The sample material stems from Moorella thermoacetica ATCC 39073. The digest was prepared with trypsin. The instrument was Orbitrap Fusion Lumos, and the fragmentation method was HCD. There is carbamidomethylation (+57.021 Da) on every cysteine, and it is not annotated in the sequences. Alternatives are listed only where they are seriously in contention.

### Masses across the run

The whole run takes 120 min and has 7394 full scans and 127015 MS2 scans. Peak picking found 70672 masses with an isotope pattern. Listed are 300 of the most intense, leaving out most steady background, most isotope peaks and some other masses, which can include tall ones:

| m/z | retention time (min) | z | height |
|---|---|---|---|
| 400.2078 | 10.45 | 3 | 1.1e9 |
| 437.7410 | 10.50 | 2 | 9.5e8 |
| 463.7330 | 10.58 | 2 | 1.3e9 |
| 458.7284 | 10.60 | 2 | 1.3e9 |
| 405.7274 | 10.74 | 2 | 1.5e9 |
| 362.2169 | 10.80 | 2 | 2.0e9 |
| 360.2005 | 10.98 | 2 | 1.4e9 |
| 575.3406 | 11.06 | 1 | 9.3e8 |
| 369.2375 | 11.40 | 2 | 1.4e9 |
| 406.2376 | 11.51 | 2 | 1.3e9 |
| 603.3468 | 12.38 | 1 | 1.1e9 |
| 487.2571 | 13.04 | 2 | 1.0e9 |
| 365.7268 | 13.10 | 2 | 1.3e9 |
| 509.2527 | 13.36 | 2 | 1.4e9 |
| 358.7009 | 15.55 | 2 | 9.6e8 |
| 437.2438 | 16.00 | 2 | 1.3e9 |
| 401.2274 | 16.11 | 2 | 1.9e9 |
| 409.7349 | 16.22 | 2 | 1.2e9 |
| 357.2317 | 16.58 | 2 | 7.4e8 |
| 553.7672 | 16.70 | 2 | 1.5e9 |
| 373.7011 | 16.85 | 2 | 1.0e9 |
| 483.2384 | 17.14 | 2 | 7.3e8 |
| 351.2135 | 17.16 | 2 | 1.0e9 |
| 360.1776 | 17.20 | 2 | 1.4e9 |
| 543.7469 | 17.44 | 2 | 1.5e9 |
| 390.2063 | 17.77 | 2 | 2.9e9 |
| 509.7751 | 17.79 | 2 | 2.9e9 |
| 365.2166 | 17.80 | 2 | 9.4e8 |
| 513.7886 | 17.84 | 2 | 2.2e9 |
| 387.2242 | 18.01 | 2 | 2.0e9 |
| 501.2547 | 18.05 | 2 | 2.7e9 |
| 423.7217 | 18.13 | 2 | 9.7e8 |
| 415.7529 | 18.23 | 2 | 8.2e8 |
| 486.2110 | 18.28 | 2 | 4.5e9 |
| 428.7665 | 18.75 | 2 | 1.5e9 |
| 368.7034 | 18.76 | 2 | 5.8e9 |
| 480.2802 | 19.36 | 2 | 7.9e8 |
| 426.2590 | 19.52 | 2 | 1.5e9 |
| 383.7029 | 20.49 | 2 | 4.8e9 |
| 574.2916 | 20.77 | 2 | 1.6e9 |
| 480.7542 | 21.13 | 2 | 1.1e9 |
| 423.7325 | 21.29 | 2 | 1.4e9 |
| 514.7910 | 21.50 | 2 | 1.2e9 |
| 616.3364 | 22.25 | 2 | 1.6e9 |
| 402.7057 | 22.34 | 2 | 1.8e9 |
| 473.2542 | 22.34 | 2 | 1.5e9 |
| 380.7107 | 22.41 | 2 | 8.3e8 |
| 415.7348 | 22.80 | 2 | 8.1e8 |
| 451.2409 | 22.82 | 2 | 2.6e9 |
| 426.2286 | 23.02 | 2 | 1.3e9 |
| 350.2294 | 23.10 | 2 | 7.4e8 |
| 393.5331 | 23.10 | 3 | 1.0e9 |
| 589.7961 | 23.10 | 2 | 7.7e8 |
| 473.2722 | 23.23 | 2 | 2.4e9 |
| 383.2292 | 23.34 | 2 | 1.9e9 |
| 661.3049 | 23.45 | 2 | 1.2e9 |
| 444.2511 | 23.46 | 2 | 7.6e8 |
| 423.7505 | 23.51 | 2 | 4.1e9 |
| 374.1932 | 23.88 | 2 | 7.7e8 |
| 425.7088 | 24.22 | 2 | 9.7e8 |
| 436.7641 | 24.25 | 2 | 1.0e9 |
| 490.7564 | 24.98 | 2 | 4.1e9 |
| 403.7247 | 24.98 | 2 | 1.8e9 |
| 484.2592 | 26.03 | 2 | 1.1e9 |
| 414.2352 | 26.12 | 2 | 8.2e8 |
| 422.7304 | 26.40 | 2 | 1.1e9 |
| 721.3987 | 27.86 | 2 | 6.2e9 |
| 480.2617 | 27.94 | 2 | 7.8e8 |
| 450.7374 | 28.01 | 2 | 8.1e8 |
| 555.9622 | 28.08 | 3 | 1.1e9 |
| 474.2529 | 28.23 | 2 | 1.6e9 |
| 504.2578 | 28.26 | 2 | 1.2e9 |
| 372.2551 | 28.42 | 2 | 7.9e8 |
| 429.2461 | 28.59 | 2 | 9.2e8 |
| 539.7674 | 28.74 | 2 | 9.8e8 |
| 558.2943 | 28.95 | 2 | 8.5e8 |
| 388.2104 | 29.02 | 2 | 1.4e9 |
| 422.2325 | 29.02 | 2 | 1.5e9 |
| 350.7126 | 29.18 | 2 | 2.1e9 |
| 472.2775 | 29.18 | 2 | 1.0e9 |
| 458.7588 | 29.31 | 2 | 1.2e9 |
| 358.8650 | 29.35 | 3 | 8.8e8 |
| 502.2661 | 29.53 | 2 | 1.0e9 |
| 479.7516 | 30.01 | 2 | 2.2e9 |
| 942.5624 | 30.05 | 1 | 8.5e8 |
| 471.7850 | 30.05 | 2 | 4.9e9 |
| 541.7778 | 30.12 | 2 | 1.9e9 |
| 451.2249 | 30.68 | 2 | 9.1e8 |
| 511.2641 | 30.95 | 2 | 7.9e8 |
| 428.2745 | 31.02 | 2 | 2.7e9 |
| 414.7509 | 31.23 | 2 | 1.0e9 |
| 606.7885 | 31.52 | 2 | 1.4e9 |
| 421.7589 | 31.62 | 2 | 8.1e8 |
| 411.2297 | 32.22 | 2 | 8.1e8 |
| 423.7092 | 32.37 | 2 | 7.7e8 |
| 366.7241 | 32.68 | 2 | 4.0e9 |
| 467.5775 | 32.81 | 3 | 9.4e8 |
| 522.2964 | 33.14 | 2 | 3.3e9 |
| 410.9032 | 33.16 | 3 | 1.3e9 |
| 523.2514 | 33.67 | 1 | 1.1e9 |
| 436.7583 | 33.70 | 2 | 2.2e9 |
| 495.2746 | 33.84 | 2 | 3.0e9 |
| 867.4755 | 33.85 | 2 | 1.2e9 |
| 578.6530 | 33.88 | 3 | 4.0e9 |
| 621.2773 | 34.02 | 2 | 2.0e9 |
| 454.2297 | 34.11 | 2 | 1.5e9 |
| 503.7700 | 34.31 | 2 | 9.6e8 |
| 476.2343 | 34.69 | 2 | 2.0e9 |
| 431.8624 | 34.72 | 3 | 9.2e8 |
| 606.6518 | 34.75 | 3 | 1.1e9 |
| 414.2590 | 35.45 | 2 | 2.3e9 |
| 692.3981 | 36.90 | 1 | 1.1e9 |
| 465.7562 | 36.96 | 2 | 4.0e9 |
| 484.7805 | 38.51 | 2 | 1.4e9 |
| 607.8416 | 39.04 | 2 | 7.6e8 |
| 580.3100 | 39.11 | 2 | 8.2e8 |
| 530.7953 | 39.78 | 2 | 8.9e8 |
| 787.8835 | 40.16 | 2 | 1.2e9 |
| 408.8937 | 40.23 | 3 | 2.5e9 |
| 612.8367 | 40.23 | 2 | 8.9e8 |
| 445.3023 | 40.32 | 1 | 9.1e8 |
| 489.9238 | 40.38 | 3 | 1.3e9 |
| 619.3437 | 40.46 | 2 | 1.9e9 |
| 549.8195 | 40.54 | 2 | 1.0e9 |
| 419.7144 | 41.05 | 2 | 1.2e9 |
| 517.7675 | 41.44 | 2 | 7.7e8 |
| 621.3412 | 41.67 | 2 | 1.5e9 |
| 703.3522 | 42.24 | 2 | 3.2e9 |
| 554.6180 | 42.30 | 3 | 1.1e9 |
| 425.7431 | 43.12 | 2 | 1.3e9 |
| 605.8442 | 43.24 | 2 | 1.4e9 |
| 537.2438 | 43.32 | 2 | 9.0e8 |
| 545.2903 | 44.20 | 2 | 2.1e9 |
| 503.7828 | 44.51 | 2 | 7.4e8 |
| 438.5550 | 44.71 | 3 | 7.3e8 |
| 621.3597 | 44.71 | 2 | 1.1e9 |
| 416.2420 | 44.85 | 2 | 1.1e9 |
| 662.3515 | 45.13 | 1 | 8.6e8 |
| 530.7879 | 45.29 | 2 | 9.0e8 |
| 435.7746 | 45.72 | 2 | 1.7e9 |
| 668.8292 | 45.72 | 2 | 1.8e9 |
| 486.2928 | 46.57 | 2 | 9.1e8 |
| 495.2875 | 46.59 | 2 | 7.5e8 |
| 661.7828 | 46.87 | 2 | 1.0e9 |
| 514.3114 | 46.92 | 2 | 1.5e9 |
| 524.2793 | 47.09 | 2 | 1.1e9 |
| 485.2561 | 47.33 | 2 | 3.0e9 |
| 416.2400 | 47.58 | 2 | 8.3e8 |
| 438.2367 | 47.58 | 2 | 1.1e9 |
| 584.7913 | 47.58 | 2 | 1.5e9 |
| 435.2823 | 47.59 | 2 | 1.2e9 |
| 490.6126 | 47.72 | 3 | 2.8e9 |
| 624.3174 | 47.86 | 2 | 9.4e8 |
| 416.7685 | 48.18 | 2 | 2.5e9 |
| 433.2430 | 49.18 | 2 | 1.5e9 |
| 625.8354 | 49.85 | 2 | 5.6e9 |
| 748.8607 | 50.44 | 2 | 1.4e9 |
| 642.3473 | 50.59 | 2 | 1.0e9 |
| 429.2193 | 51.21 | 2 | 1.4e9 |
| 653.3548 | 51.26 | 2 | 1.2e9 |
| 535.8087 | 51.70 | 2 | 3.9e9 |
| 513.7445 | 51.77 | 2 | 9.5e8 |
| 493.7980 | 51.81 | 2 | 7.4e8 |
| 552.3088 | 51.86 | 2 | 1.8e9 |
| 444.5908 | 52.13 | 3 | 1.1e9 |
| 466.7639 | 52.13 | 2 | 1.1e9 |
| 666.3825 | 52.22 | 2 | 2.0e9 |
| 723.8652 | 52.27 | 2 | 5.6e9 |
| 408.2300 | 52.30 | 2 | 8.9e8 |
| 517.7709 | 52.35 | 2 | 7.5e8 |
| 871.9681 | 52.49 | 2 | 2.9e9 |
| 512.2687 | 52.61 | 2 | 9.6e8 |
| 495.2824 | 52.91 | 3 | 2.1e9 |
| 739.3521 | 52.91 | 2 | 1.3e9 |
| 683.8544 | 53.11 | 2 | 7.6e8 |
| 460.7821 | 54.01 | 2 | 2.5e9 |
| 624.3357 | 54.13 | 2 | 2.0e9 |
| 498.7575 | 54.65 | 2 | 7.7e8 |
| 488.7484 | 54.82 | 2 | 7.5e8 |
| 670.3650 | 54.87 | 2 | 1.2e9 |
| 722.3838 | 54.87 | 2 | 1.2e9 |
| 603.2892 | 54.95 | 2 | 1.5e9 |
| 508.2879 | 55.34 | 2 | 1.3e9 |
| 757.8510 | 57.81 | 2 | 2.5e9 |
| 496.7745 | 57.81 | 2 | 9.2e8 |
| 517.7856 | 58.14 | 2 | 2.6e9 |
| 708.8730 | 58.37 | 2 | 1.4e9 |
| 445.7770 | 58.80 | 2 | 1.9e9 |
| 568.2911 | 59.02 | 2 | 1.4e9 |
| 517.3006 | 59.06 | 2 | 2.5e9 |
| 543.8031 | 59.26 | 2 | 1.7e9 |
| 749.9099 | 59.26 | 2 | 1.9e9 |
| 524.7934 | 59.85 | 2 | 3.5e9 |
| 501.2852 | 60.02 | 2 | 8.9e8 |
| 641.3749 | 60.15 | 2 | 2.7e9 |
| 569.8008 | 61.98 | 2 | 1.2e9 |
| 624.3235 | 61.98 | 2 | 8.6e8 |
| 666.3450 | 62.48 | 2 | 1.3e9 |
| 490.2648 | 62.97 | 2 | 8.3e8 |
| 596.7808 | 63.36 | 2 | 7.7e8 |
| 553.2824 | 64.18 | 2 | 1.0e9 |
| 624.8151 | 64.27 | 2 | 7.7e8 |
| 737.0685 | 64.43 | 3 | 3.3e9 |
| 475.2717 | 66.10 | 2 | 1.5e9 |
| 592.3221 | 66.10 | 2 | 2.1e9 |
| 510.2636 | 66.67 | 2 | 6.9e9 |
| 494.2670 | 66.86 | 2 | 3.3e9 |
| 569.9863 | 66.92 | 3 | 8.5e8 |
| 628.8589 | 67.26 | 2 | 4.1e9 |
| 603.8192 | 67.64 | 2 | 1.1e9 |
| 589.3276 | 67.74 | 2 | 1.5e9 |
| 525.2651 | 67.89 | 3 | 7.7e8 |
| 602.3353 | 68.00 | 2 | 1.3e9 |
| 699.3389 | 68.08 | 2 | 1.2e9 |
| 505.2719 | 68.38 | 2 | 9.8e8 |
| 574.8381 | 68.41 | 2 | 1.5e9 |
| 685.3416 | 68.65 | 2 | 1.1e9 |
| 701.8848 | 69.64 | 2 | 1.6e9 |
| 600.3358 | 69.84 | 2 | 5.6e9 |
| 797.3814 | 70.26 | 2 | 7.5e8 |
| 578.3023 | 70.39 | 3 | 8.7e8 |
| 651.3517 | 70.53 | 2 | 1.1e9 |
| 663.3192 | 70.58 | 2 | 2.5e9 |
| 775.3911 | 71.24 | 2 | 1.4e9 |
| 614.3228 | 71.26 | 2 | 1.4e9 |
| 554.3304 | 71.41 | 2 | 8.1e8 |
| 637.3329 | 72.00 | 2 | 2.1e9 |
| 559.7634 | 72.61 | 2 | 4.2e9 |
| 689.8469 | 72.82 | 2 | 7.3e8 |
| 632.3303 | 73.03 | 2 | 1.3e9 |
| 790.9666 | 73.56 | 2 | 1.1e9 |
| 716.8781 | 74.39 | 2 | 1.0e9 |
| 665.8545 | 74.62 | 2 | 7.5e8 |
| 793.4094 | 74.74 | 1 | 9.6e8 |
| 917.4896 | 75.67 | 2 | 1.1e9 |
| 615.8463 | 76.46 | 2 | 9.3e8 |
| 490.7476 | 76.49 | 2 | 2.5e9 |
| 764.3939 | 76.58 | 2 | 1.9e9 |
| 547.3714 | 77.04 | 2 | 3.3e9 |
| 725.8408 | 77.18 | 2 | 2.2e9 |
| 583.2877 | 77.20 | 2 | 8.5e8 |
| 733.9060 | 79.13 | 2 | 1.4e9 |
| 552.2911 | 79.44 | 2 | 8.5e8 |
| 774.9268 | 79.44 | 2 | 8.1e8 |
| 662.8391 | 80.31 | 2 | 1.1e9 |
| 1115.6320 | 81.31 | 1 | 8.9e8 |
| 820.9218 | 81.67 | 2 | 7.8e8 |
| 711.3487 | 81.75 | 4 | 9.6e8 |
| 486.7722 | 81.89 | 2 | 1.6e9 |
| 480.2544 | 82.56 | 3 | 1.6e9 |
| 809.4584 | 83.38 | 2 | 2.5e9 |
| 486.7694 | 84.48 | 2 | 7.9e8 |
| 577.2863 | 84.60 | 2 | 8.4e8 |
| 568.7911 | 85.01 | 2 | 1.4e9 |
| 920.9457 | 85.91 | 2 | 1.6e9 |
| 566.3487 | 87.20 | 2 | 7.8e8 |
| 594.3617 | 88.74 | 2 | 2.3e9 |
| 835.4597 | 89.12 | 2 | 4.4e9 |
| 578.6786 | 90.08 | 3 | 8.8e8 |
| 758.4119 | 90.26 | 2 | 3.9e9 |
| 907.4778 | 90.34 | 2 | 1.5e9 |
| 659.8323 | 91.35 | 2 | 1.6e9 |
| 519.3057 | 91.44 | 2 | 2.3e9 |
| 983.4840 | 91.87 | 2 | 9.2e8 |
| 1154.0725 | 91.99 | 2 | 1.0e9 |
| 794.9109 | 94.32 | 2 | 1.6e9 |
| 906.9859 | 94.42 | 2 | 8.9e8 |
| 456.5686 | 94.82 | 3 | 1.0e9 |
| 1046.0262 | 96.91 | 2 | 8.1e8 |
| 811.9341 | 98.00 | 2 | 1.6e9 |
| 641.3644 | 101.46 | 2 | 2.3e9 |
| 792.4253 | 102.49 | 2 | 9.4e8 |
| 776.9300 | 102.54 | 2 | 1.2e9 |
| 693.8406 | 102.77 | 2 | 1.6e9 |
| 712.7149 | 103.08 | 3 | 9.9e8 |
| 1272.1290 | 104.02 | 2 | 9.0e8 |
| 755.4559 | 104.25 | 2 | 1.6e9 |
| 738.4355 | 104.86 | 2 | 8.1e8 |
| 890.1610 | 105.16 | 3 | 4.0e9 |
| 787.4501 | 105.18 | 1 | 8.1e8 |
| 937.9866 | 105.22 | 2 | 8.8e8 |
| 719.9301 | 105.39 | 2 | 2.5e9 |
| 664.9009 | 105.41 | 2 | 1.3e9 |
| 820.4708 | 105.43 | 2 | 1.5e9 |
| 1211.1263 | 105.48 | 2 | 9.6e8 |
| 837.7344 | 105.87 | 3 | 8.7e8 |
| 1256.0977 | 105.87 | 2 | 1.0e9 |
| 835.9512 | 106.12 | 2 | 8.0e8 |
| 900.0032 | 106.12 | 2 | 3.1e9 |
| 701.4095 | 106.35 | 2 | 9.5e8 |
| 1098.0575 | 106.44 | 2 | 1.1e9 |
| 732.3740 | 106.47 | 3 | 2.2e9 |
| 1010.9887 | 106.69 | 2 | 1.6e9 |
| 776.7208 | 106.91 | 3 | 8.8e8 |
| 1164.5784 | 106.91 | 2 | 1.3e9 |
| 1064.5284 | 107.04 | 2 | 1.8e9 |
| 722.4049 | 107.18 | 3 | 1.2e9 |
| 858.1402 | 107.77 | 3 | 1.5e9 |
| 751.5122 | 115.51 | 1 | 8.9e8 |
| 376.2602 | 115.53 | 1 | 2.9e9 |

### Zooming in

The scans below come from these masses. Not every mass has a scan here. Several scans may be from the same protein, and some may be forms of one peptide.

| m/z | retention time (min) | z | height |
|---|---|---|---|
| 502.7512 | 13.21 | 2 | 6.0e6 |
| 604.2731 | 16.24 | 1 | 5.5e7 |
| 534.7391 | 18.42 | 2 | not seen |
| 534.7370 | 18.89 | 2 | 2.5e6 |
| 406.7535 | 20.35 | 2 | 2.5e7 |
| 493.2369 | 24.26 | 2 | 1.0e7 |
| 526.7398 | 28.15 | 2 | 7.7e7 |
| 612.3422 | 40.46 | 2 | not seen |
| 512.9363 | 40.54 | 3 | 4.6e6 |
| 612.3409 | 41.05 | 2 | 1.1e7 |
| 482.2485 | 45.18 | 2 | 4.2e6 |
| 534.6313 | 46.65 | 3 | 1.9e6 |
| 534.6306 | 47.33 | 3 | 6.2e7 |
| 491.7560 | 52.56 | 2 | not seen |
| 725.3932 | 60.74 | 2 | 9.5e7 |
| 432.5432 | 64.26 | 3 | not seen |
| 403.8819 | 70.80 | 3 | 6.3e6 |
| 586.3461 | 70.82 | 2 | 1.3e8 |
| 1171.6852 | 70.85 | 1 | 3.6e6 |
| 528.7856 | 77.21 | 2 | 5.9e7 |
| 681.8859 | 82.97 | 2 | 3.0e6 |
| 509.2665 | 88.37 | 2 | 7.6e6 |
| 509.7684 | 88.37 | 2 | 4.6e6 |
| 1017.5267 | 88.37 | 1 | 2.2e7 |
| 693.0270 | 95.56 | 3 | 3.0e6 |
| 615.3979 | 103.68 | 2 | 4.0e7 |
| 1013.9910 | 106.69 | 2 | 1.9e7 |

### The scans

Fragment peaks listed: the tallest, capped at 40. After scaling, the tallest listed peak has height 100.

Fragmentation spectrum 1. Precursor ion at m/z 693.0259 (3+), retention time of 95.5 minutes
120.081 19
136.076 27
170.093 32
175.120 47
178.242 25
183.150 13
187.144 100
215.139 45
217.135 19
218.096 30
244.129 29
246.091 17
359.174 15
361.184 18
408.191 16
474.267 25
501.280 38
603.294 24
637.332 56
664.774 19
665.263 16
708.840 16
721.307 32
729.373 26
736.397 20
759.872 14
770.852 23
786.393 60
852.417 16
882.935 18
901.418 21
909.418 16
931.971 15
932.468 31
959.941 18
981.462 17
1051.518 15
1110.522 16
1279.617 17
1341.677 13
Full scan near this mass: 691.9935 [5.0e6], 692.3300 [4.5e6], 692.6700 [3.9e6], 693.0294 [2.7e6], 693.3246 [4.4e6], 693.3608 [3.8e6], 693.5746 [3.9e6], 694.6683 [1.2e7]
Candidates: {"TIVFVTHDIDEAVYLADR": "99%"}
Ions assigned: 120.08 [imm. F]; 136.08 [imm. Y]; 175.12 [y_1]; 187.14 [a_2]; 215.14 [b_2]; 361.18 [y_3]; 474.27 [y_4]; 637.33 [y_5]; 708.84 [y_12^2]; 736.40 [y_6]; 931.97 [y_16^2]; 932.47 [y_16^2 13C]; 1051.52 [y_9]; 1279.62 [y_11]; 1341.68 [b_12]

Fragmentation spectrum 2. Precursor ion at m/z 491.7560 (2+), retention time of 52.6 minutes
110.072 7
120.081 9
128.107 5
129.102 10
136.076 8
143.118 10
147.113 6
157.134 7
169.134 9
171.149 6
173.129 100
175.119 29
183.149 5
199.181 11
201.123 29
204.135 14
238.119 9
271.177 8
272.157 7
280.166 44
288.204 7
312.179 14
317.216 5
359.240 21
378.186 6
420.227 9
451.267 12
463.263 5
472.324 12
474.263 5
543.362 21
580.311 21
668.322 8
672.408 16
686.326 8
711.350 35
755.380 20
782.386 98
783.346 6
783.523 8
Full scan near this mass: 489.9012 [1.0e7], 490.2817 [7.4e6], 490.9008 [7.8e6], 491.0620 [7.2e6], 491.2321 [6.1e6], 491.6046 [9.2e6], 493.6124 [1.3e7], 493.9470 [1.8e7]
Candidates: {"SLAMEYIR": "99%"}
Ions assigned: 136.08 [imm. Y]; 173.13 [a_2]; 175.12 [y_1]; 201.12 [b_2]; 271.18 [y_2-NH3]; 288.20 [y_2]; 451.27 [y_3]; 580.31 [y_4]; 711.35 [y_5]; 782.39 [y_6]

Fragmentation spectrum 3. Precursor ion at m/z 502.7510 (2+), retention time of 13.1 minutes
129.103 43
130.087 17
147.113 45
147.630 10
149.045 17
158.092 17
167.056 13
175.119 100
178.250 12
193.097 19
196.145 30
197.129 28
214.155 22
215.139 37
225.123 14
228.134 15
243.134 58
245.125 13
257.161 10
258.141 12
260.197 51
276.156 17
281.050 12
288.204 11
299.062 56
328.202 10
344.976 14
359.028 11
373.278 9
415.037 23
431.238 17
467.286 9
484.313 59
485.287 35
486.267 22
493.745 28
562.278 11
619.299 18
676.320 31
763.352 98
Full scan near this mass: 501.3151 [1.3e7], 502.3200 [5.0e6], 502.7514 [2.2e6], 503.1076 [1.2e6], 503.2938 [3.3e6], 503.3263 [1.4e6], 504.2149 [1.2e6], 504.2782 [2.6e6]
Candidates: {"QLSGGMQQR": "99%"}
Ions assigned: 158.09 [y_1-NH3]; 175.12 [y_1]; 214.16 [a_2]; 225.12 [b_2-NH3]; 431.24 [y_3]; 493.75 [precursor-H2O^2]; 562.28 [y_4]; 619.30 [y_5]; 676.32 [y_6]; 763.35 [y_7]

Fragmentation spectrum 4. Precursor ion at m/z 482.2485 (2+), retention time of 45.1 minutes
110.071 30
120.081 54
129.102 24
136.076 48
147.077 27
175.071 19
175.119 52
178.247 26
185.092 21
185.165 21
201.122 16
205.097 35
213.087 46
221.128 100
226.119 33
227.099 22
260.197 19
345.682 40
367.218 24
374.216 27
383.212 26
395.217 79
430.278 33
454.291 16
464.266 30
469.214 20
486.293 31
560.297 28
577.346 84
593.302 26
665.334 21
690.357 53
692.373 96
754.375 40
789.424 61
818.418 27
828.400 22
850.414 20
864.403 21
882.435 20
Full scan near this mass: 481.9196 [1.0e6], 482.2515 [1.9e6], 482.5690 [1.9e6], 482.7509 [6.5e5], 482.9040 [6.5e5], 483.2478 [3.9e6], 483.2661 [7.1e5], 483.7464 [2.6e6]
Candidates: {"SSPDFAALR": "99%"}
Ions assigned: 120.08 [imm. F]; 147.08 [a_2]; 175.07 [b_2]; 175.12 [y_1]; 395.22 [y_7^2]; 430.28 [y_4]; 577.35 [y_5]; 692.37 [y_6]; 789.42 [y_7]
Probably mixed in: TFSDIQGHWAQR, charge 3, m/z 482.57; its peaks: 374.22 [y_3]; 560.30 [y_4]; 754.38 [y_6]; 882.44 [y_7]

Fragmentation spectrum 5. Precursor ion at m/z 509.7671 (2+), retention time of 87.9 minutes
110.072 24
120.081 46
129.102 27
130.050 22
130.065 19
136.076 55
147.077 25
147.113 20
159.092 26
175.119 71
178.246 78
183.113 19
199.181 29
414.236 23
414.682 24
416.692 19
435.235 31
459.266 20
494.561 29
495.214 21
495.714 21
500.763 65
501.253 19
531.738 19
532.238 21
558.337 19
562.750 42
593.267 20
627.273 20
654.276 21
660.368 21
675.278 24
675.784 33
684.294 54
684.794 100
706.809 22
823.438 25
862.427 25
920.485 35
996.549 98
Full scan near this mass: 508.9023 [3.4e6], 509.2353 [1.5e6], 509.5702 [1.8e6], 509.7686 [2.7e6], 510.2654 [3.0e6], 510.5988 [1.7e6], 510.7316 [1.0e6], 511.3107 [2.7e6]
Candidates: {"EVEFVPGLQ picked at isotope +1": "30%"}
Ions assigned: 120.08 [imm. F]; 130.05 [y_1-NH3]; 147.08 [y_1]; 414.24 [y_4]; 660.37 [y_6]

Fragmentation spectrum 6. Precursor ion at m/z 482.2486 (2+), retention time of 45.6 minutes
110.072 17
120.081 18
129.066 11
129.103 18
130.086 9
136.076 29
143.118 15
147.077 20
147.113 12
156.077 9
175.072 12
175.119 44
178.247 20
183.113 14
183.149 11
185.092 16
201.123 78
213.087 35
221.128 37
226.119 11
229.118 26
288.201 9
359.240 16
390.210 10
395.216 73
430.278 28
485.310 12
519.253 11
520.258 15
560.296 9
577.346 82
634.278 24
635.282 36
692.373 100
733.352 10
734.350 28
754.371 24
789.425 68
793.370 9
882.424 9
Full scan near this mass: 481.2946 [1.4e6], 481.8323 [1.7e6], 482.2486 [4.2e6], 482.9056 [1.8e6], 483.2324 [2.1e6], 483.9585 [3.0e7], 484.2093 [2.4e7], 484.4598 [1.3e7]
The same precursor as scan 4 and at about the same time. The peaks in common include that scan's b_2, y_1, y_4, y_5, y_6, y_7 and y_7^2.
Candidates: {"SSPDFAALR": "99%"}
Ions assigned: 120.08 [imm. F]; 147.08 [a_2]; 175.07 [b_2]; 175.12 [y_1]; 185.09 [int(SP)]; 213.09 [int(PD)]; 288.20 [y_2]; 359.24 [y_3]; 395.22 [y_7^2]; 430.28 [y_4]; 577.35 [y_5]; 692.37 [y_6]; 789.43 [y_7]

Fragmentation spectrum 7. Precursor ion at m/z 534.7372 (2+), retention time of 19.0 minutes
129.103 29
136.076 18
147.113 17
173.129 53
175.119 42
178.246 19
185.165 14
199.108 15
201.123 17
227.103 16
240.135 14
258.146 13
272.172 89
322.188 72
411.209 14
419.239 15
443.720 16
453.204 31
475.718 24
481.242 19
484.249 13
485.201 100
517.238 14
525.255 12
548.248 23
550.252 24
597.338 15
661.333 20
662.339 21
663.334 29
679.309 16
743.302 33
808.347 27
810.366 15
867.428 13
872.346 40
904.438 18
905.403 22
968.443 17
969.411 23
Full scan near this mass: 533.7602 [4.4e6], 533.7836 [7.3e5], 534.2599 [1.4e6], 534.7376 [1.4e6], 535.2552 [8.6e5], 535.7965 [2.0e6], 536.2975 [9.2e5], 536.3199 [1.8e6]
Candidates: {"VPEEEM[+15.9949]YR": "99%"}
Ions assigned: 136.08 [imm. Y]; 175.12 [y_1]; 453.20 [y_7-CH4SO^2]; 485.20 [y_7^2]; 679.31 [y_5-CH4SO]; 743.30 [y_5]; 808.35 [y_6-CH4SO]; 872.35 [y_6]; 905.40 [y_7-CH4SO]

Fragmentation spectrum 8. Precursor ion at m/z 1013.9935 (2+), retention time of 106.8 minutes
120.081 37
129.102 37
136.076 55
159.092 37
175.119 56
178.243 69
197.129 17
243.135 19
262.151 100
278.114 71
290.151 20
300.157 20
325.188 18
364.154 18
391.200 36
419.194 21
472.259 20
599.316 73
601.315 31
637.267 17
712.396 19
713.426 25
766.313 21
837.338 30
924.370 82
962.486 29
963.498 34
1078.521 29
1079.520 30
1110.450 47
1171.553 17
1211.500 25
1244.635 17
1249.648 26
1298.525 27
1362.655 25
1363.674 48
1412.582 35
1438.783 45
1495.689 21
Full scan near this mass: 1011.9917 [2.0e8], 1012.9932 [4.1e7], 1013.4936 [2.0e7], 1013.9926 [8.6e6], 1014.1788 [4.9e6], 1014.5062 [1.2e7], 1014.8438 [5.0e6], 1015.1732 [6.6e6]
Candidates: {"TFN[+0.9840]MGLGMLVVVEESDAGR picked at isotope +1": "20%", "RPDGYTGKAEDSYLEAPR picked at isotope +2": "15%", "TFNMGLGMLVVVEESDAGR picked at isotope +2": "5%"}
Ions assigned under the best match: 120.08 [imm. F]; 175.12 [y_1]; 364.15 [b_3]

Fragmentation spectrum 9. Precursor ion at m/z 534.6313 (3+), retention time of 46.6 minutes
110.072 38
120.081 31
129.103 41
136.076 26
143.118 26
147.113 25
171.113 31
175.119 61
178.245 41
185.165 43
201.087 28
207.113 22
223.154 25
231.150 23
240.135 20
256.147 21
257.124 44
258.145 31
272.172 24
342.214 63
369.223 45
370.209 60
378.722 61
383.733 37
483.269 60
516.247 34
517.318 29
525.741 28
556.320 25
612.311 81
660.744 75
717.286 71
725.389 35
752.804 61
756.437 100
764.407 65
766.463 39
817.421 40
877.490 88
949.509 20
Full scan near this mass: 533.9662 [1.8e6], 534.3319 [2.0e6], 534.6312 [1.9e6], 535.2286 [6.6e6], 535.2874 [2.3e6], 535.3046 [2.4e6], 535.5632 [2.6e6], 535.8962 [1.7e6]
Candidates: {"GLAHITGGGLIENPPR": "99%"}
Ions assigned: 110.07 [imm. H]; 143.12 [a_2]; 171.11 [b_2]; 175.12 [y_1]; 272.17 [y_2]; 369.22 [y_3]; 483.27 [y_4]; 612.31 [y_5]; 725.39 [y_6]; 764.41 [b_9]; 877.49 [b_10]

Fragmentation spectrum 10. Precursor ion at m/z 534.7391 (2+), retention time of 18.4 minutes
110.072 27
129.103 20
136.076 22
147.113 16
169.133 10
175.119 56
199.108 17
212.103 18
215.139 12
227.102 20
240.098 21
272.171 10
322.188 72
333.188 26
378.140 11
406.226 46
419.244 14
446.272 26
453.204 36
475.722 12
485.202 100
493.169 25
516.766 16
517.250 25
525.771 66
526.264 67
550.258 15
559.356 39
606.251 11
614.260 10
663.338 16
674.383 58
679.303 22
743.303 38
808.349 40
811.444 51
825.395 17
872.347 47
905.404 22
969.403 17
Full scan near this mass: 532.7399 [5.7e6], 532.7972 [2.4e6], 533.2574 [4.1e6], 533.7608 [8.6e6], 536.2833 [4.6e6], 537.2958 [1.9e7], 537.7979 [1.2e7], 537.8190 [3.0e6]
Same precursor as scan 7. Shared peaks include scan 7's y_1, y_5, y_6 and y_7^2.
Candidates: {"VPEEEM[+15.9949]YR": "99%"}
Ions assigned: 136.08 [imm. Y]; 169.13 [a_2]; 175.12 [y_1]; 453.20 [y_7-CH4SO^2]; 485.20 [y_7^2]; 614.26 [y_4]; 679.30 [y_5-CH4SO]; 743.30 [y_5]; 808.35 [y_6-CH4SO]; 872.35 [y_6]; 905.40 [y_7-CH4SO]; 969.40 [y_7]

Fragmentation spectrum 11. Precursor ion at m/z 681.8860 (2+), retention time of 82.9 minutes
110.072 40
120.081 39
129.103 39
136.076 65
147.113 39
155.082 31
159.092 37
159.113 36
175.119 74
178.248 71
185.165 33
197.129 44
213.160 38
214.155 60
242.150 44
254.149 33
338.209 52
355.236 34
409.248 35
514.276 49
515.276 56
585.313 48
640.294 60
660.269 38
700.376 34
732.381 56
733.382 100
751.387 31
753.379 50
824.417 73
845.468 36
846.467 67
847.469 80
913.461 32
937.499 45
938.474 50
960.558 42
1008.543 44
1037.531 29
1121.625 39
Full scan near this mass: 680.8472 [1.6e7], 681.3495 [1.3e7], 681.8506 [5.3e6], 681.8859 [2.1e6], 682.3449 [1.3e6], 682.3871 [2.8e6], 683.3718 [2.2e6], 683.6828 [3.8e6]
Candidates: {"VLLVEAGYTLER": "90%"}
Ions assigned: 136.08 [imm. Y]; 175.12 [y_1]; 185.17 [a_2]; 213.16 [b_2]; 845.47 [b_8]; 1037.53 [y_9]

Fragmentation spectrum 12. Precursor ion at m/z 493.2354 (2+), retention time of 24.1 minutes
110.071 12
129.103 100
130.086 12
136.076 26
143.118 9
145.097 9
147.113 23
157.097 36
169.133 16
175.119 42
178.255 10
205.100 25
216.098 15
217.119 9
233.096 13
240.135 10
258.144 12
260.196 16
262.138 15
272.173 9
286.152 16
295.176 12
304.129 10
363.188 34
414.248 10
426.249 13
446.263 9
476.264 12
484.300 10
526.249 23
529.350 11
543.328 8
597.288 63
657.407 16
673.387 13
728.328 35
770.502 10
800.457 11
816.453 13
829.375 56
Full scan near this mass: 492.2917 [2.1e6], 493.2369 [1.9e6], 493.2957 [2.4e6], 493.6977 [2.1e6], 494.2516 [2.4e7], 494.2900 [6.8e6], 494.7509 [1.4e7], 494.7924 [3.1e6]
Candidates: {"GVTMAYTDK": "99%"}
Ions assigned: 129.10 [a_2]; 130.09 [y_1-NH3]; 136.08 [imm. Y]; 147.11 [y_1]; 157.10 [b_2]; 205.10 [int(TM-CO)]; 233.10 [int(TM)]; 240.14 [b_3-H2O]; 258.14 [b_3]; 262.14 [y_2]; 363.19 [y_3]; 526.25 [y_4]; 597.29 [y_5]; 728.33 [y_6]; 829.38 [y_7]

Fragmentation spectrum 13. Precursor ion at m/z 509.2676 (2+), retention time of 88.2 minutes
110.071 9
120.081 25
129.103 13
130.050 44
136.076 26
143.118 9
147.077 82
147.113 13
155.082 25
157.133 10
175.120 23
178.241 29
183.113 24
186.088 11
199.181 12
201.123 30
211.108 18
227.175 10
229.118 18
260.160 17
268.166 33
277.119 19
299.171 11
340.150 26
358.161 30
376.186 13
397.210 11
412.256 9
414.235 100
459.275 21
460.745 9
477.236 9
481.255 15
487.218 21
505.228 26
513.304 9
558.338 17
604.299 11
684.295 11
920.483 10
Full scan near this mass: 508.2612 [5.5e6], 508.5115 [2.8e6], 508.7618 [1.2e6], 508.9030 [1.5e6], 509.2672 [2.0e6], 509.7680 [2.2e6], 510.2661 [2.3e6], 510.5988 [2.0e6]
Candidates: {"EVEFVPGLQ": "99%"}
Ions assigned: 120.08 [imm. F]; 130.05 [y_1-NH3]; 147.08 [y_1]; 155.08 [int(PG)]; 201.12 [a_2]; 211.11 [b_2-H2O]; 229.12 [b_2]; 260.16 [y_2]; 268.17 [int(PGL)]; 277.12 [int(EF)]; 299.17 [y_3-H2O]; 340.15 [b_3-H2O]; 358.16 [b_3]; 376.19 [int(VEF)]; 397.21 [y_4-NH3]; 414.24 [y_4]; 477.24 [a_4]; 487.22 [b_4-H2O]; 505.23 [b_4]; 513.30 [y_5]; 604.30 [b_5]

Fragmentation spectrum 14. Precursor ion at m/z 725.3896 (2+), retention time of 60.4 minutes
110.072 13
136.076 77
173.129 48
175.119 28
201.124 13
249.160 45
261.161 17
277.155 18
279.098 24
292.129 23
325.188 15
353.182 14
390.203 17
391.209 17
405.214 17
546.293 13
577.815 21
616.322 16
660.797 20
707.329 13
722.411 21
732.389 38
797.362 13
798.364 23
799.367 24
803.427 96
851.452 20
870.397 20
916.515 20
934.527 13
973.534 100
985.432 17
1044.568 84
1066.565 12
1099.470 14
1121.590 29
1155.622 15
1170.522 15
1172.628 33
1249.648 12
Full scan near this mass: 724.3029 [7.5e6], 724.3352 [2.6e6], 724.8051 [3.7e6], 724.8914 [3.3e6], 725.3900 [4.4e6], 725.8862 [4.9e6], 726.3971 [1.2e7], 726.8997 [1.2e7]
Candidates: {"LYQAGIASVEIER picked at isotope +1": "90%"}
Ions assigned: 136.08 [imm. Y]; 175.12 [y_1]; 249.16 [a_2]; 277.16 [b_2]; 292.13 [int(YQ)]; 405.21 [b_3]; 546.29 [y_4]; 577.82 [y_11-H2O^2]; 732.39 [y_6]; 803.43 [y_7]; 916.52 [y_8]; 973.53 [y_9]; 1044.57 [y_10]; 1172.63 [y_11]

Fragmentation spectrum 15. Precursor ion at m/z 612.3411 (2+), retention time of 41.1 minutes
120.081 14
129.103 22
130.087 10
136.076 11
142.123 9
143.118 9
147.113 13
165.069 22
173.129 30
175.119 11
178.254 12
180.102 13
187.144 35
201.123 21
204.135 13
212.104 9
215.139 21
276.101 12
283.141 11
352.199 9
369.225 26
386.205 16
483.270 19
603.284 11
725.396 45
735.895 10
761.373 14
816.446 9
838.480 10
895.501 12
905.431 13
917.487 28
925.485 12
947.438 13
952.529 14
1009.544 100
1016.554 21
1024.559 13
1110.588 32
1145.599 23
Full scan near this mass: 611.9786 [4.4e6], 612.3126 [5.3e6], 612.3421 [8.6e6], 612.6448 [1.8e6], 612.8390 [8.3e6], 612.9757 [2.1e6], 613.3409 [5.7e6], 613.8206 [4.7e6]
Compared with scan 9, this peptide measures about 378.20 Da lighter. Recurring here: scan 9's y_1, y_3, y_4 and y_6. Moved by the same mass: that scan's b_9 to 386.21 (b_5 here).
Candidates: {"ITGGGLIENPPR": "99%"}
Ions assigned: 175.12 [y_1]; 187.14 [a_2]; 212.10 [int(NP)]; 215.14 [b_2]; 352.20 [y_3-NH3]; 369.23 [y_3]; 386.21 [b_5]; 483.27 [y_4]; 725.40 [y_6]; 838.48 [y_7]; 895.50 [y_8]; 952.53 [y_9]; 1009.54 [y_10]; 1110.59 [y_11]

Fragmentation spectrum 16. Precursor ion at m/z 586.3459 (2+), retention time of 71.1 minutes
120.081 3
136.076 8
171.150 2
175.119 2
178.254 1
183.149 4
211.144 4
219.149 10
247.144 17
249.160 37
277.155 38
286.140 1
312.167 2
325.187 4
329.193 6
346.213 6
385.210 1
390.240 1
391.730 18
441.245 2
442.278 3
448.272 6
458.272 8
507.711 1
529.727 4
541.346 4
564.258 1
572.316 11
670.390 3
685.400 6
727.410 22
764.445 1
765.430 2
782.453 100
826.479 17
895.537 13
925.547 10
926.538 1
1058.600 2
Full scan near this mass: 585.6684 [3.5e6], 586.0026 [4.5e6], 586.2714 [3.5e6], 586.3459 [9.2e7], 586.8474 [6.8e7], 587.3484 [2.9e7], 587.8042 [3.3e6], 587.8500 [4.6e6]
Candidates: {"VFVVGEVIPGR": "99%"}
Ions assigned: 120.08 [imm. F]; 175.12 [y_1]; 219.15 [a_2]; 247.14 [b_2]; 286.14 [int(VGE)]; 312.17 [y_3-NH3]; 329.19 [y_3]; 346.21 [b_3]; 385.21 [int(VVGE)]; 442.28 [y_4]; 541.35 [y_5]; 670.39 [y_6]; 727.41 [y_7]; 826.48 [y_8]; 925.55 [y_9]
Probably mixed in: LYIPLNPVSR, charge 2, m/z 586.35; its peaks: 277.16 [b_2]; 390.24 [b_3]; 458.27 [y_4]; 572.32 [y_5]; 685.40 [y_6]; 782.45 [y_7]; 895.54 [y_8]; 1058.60 [y_9]

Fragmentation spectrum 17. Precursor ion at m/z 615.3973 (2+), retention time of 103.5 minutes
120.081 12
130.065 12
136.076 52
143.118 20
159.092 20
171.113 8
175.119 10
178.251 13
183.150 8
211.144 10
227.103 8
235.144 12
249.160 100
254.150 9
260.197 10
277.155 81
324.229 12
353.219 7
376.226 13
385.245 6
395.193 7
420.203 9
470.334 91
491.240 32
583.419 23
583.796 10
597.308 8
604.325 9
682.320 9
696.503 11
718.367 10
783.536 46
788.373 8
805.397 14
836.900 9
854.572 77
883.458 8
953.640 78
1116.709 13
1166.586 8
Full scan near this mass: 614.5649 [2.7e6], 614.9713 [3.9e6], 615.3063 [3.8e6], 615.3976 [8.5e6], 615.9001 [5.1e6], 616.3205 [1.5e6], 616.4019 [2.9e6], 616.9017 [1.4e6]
Candidates: {"IYVASILPLLK": "99%"}
Ions assigned: 136.08 [imm. Y]; 143.12 [int(VA-CO)]; 171.11 [int(VA)]; 183.15 [int(LP-CO)]; 211.14 [int(LP)]; 249.16 [a_2]; 260.20 [y_2]; 277.16 [b_2]; 324.23 [int(ILP)]; 376.23 [b_3]; 385.25 [int(ASIL)]; 470.33 [y_4]; 583.42 [y_5]; 696.50 [y_6]; 783.54 [y_7]; 854.57 [y_8]; 953.64 [y_9]; 1116.71 [y_10]

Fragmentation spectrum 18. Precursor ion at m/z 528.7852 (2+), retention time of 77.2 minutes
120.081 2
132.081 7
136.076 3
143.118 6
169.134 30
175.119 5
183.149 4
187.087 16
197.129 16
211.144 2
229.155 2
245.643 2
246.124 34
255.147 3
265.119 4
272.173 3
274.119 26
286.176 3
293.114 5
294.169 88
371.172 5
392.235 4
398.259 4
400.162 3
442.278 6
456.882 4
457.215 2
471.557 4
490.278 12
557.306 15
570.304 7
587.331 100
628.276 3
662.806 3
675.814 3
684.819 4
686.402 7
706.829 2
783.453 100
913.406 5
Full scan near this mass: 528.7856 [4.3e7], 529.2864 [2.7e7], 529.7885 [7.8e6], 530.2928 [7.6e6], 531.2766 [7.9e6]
Candidates: {"SWPVPPAFR": "99%"}
Ions assigned: 120.08 [imm. F]; 169.13 [int(PV-CO)]; 175.12 [y_1]; 197.13 [int(PV)]; 245.64 [y_4^2]; 246.12 [a_2]; 274.12 [b_2]; 294.17 [y_5^2]; 371.17 [b_3]; 490.28 [y_4]; 570.30 [y_5-NH3]; 587.33 [y_5]; 686.40 [y_6]; 783.45 [y_7]

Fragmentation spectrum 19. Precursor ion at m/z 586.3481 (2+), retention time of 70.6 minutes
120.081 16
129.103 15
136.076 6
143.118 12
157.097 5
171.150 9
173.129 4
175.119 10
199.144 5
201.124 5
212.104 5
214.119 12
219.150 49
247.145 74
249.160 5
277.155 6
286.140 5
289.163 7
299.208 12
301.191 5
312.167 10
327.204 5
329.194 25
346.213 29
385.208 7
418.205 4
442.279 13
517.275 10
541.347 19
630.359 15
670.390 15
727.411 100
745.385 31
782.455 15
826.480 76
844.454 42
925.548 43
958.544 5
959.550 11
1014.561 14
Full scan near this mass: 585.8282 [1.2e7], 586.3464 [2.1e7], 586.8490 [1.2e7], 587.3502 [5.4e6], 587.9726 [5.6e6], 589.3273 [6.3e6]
Same precursor as scan 16 and at about the same time. Recurring here: that scan's y_1, y_3, y_4, y_5, y_6, y_7, y_8 and y_9.
Candidates: {"VFVVGEVIPGR": "99%"}
Ions assigned: 120.08 [imm. F]; 129.10 [int(VG-CO)]; 157.10 [int(VG)]; 171.15 [int(VV-CO)]; 175.12 [y_1]; 199.14 [int(VV)]; 219.15 [a_2]; 247.15 [b_2]; 286.14 [int(VGE)]; 312.17 [y_3-NH3]; 329.19 [y_3]; 346.21 [b_3]; 385.21 [int(VVGE)]; 442.28 [y_4]; 541.35 [y_5]; 670.39 [y_6]; 727.41 [y_7]; 826.48 [y_8]; 925.55 [y_9]

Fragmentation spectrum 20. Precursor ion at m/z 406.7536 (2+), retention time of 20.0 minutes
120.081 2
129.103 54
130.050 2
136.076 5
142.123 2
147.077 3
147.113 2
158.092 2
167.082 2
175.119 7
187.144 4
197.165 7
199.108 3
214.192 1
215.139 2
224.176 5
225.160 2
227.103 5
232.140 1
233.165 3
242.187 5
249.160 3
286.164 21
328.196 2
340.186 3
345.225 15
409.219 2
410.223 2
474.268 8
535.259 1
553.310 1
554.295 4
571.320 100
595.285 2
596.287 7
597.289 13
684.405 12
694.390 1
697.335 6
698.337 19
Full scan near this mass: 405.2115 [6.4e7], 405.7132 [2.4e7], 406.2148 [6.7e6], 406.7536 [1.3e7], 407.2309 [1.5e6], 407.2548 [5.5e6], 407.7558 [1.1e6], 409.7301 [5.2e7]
Candidates: {"KLPELGR": "99%"}
Ions assigned: 158.09 [y_1-NH3]; 175.12 [y_1]; 199.11 [int(PE-CO)]; 214.19 [a_2]; 224.18 [b_2-H2O]; 225.16 [b_2-NH3]; 227.10 [int(PE)]; 232.14 [y_2]; 242.19 [b_2]; 286.16 [y_5^2]; 328.20 [y_3-NH3]; 340.19 [int(LPE)]; 345.23 [y_3]; 474.27 [y_4]; 553.31 [y_5-H2O]; 554.30 [y_5-NH3]; 571.32 [y_5]; 684.41 [y_6]

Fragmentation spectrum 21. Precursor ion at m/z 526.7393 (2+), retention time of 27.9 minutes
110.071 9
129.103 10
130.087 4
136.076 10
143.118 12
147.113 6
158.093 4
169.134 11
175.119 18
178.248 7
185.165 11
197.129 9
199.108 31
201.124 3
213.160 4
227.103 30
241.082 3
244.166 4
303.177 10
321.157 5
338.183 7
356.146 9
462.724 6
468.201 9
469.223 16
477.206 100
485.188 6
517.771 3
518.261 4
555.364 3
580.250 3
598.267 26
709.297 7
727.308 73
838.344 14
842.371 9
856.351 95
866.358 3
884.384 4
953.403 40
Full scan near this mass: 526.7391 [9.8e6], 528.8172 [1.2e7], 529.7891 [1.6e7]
Against scan 7, the neutral mass is about 16.00 Da lighter. Shared peaks include scan 7's y_1. Moved by the same mass, divided by the ion's charge: that scan's y_5 to 727.31, y_6 to 856.35, y_7^2 to 477.21.
Candidates: {"VPEEEMYR": "99%"}
Ions assigned: 136.08 [imm. Y]; 158.09 [y_1-NH3]; 169.13 [a_2]; 175.12 [y_1]; 197.13 [b_2]; 199.11 [int(PE-CO)]; 227.10 [int(PE)]; 321.16 [y_2-NH3]; 338.18 [y_2]; 356.15 [int(PEE)]; 468.20 [y_7-H2O^2]; 469.22 [y_3]; 477.21 [y_7^2]; 485.19 [int(PEEE)]; 580.25 [y_4-H2O]; 598.27 [y_4]; 709.30 [y_5-H2O]; 727.31 [y_5]; 838.34 [y_6-H2O]; 856.35 [y_6]; 953.40 [y_7]

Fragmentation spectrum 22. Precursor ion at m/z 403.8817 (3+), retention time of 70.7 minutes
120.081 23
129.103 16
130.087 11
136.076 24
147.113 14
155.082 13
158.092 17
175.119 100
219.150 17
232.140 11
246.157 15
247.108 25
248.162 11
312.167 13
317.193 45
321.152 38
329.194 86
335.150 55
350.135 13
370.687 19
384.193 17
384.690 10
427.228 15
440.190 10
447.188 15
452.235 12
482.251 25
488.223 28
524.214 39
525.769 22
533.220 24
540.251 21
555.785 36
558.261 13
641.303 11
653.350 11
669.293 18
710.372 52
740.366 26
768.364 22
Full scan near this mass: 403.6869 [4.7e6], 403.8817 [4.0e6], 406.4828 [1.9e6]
Candidates: {"VFVVGEVIPGR + a calcium ion in place of two protons (+37.947 Da) (site open)": "90%"}
Ions assigned: 120.08 [imm. F]; 158.09 [y_1-NH3]; 175.12 [y_1]; 219.15 [a_2]; 232.14 [y_2]; 312.17 [y_3-NH3]; 329.19 [y_3]; 482.25 [y_9^2]; 555.79 [y_10^2]; 669.29 [b_6]; 740.37 [a_7]; 768.36 [b_7]

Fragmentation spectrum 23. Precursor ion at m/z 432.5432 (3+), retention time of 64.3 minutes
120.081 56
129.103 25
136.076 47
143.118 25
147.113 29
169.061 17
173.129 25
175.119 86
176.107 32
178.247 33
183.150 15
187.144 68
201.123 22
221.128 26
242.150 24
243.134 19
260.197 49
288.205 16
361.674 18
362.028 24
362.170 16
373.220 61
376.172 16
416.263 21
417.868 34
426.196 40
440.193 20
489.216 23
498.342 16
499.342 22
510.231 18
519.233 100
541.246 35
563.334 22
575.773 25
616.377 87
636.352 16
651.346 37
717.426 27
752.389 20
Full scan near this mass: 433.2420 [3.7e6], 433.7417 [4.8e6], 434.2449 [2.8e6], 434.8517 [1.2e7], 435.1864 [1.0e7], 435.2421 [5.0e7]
Candidates: unidentified

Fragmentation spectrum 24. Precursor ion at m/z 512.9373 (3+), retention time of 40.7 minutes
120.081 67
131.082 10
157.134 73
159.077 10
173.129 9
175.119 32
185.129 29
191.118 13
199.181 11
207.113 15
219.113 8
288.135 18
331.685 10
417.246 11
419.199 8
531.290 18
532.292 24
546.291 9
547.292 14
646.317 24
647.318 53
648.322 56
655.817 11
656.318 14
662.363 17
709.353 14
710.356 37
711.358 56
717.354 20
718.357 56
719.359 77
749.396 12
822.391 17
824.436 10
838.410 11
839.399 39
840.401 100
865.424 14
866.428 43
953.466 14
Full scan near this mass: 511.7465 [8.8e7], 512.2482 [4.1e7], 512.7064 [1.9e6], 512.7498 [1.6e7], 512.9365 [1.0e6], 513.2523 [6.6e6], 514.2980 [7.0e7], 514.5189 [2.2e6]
Candidates: {"LIGESLEHFQAHR": "20%", "WGYEIRVIGESAR picked at isotope +1": "10%"}
More than one sequence is compatible with the scan.
Ions assigned under the best match: 120.08 [imm. F]; 175.12 [y_1]; 199.18 [a_2]; 655.82 [y_11^2]; 656.32 [y_11^2 13C]
Probably mixed in: ALEYEIER, charge 2, m/z 511.76; its peaks: 185.13 [b_2]; 417.25 [y_3]; 546.29 [y_4]; 709.35 [y_5]; 719.36 [b_6]

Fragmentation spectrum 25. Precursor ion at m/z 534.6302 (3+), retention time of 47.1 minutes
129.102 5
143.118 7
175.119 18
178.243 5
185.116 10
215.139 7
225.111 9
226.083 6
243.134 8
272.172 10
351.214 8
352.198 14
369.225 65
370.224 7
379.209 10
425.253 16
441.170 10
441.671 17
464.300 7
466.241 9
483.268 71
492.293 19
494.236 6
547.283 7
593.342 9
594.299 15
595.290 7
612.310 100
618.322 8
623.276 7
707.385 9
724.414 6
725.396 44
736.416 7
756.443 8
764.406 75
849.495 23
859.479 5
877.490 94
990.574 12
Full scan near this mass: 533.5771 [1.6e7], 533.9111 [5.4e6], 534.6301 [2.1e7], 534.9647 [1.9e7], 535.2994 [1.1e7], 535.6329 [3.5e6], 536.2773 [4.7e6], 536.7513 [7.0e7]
Same precursor as scan 9 and at about the same time. Recurring here: scan 9's b_9, b_10, y_1, y_2, y_3, y_4, y_5 and y_6.
Candidates: {"GLAHITGGGLIENPPR": "99%"}
Ions assigned: 143.12 [a_2]; 175.12 [y_1]; 185.12 [y_3^2]; 215.14 [int(IT)]; 243.13 [int(IE)]; 272.17 [y_2]; 351.21 [y_3-H2O]; 352.20 [y_3-NH3]; 369.23 [y_3]; 379.21 [b_4]; 464.30 [a_5]; 466.24 [y_4-NH3]; 483.27 [y_4]; 492.29 [b_5]; 547.28 [y_11-NH3^2]; 593.34 [b_6]; 594.30 [y_5-H2O]; 595.29 [y_5-NH3]; 612.31 [y_5]; 707.39 [b_8]; 725.40 [y_6]; 736.42 [a_9]; 764.41 [b_9]; 849.50 [a_10]; 859.48 [b_10-H2O]; 877.49 [b_10]; 990.57 [b_11]

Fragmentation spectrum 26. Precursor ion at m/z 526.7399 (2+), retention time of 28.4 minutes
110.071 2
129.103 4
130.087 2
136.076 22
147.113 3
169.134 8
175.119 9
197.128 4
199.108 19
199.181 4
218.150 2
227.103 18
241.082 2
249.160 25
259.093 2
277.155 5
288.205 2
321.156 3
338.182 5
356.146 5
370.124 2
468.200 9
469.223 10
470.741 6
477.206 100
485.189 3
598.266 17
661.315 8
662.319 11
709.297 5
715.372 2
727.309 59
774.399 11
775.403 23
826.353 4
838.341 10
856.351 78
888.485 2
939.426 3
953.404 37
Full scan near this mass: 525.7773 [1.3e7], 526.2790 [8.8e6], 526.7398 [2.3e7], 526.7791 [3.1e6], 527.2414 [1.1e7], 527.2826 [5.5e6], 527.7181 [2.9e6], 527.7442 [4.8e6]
Same precursor as scan 21 and at about the same time. Shared peaks include scan 21's y_1, y_2, y_3, y_4, y_5, y_6, y_7 and y_7^2.
Candidates: {"VPEEEMYR": "99%"}
Ions assigned: 136.08 [imm. Y]; 169.13 [a_2]; 175.12 [y_1]; 197.13 [b_2]; 199.11 [int(PE-CO)]; 227.10 [int(PE)]; 241.08 [int(EE-H2O)]; 259.09 [int(EE)]; 321.16 [y_2-NH3]; 338.18 [y_2]; 356.15 [int(PEE)]; 468.20 [y_7-H2O^2]; 469.22 [y_3]; 477.21 [y_7^2]; 485.19 [int(PEEE)]; 598.27 [y_4]; 709.30 [y_5-H2O]; 727.31 [y_5]; 838.34 [y_6-H2O]; 856.35 [y_6]; 953.40 [y_7]

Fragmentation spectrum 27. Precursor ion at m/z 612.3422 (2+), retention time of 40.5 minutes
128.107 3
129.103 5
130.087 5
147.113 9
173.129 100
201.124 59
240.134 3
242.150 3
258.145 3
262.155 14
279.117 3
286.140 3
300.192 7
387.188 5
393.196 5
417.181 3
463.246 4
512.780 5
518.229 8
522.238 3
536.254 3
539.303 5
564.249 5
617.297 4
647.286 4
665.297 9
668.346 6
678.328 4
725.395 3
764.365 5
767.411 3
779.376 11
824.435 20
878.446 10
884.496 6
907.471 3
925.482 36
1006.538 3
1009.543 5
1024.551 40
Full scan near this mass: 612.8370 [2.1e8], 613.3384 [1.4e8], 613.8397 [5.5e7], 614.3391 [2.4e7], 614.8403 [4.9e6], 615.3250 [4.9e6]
Candidates: {"ITGGGLIENPPR": "50%"}
Ions assigned: 725.40 [y_6]; 1009.54 [y_10]

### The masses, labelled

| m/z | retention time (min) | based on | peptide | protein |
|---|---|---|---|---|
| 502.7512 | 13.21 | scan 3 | QLSGGMQQR | ABC transporter related protein (Q2RH16) |
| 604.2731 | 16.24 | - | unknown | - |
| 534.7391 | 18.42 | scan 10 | VPEEEM[+15.9949]YR | purM |
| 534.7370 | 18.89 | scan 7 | VPEEEM[+15.9949]YR | purM |
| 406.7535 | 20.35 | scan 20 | KLPELGR | purM |
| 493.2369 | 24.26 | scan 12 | GVTMAYTDK | ABC transporter related protein (Q2RH16) |
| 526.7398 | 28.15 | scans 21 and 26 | VPEEEMYR | purM |
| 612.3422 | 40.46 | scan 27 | ITGGGLIENPPR (uncertain) | purM, if the peptide is right |
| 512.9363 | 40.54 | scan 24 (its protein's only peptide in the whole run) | LIGESLEHFQAHR (only a guess) | Transcriptional regulator, TetR family (Q2RFY9), if the peptide is right (rests on one peptide) |
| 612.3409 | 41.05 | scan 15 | ITGGGLIENPPR | purM |
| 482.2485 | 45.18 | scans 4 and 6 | SSPDFAALR | ABC transporter related protein (Q2RH16) |
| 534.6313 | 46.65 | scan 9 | GLAHITGGGLIENPPR | purM |
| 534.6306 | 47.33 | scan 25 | GLAHITGGGLIENPPR | purM |
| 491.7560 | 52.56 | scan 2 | SLAMEYIR | ABC transporter related protein (Q2RH16) |
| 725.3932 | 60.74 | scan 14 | LYQAGIASVEIER picked at isotope +1 | rpsC |
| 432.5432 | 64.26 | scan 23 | unknown | - |
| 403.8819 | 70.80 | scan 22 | VFVVGEVIPGR + a calcium ion in place of two protons (+37.947 Da) (site open) | purM |
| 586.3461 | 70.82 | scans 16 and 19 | VFVVGEVIPGR | purM |
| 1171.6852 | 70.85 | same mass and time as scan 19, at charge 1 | VFVVGEVIPGR | purM |
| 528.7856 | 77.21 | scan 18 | SWPVPPAFR | purM |
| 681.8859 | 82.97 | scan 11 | VLLVEAGYTLER | purM |
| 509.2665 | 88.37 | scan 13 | EVEFVPGLQ | purM |
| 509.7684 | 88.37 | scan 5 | EVEFVPGLQ picked at isotope +1 (only a guess) | purM, if the peptide is right |
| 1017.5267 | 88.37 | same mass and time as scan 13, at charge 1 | EVEFVPGLQ | purM |
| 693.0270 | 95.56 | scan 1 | TIVFVTHDIDEAVYLADR | ABC transporter related protein (Q2RH16) |
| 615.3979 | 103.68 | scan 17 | IYVASILPLLK | purM |
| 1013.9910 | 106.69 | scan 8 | TFN[+0.9840]MGLGMLVVVEESDAGR picked at isotope +1 (only a guess) | purM, if the peptide is right |

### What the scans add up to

- Scans 1, 2, 3, 4, 6 and 12: 5 peptides of ABC transporter related protein (Moth_1975, Q2RH16). These scans cover residues 10-18, 116-123, 137-145, 190-207 and 233-241 of its 263 residues.
- Scans 7, 9, 10, 11, 13, 15, 16, 17, 18, 19, 20, 21, 22, 25 and 26: 9 peptides of Phosphoribosylformylglycinamidine cyclo-ligase (purM, Q2RGU7). These scans cover residues 201-219, 231-241, 247-262, 276-284, 292-299, 330-340 and 342-350 of its 350 residues. Scans 5, 8 and 27 may belong here too.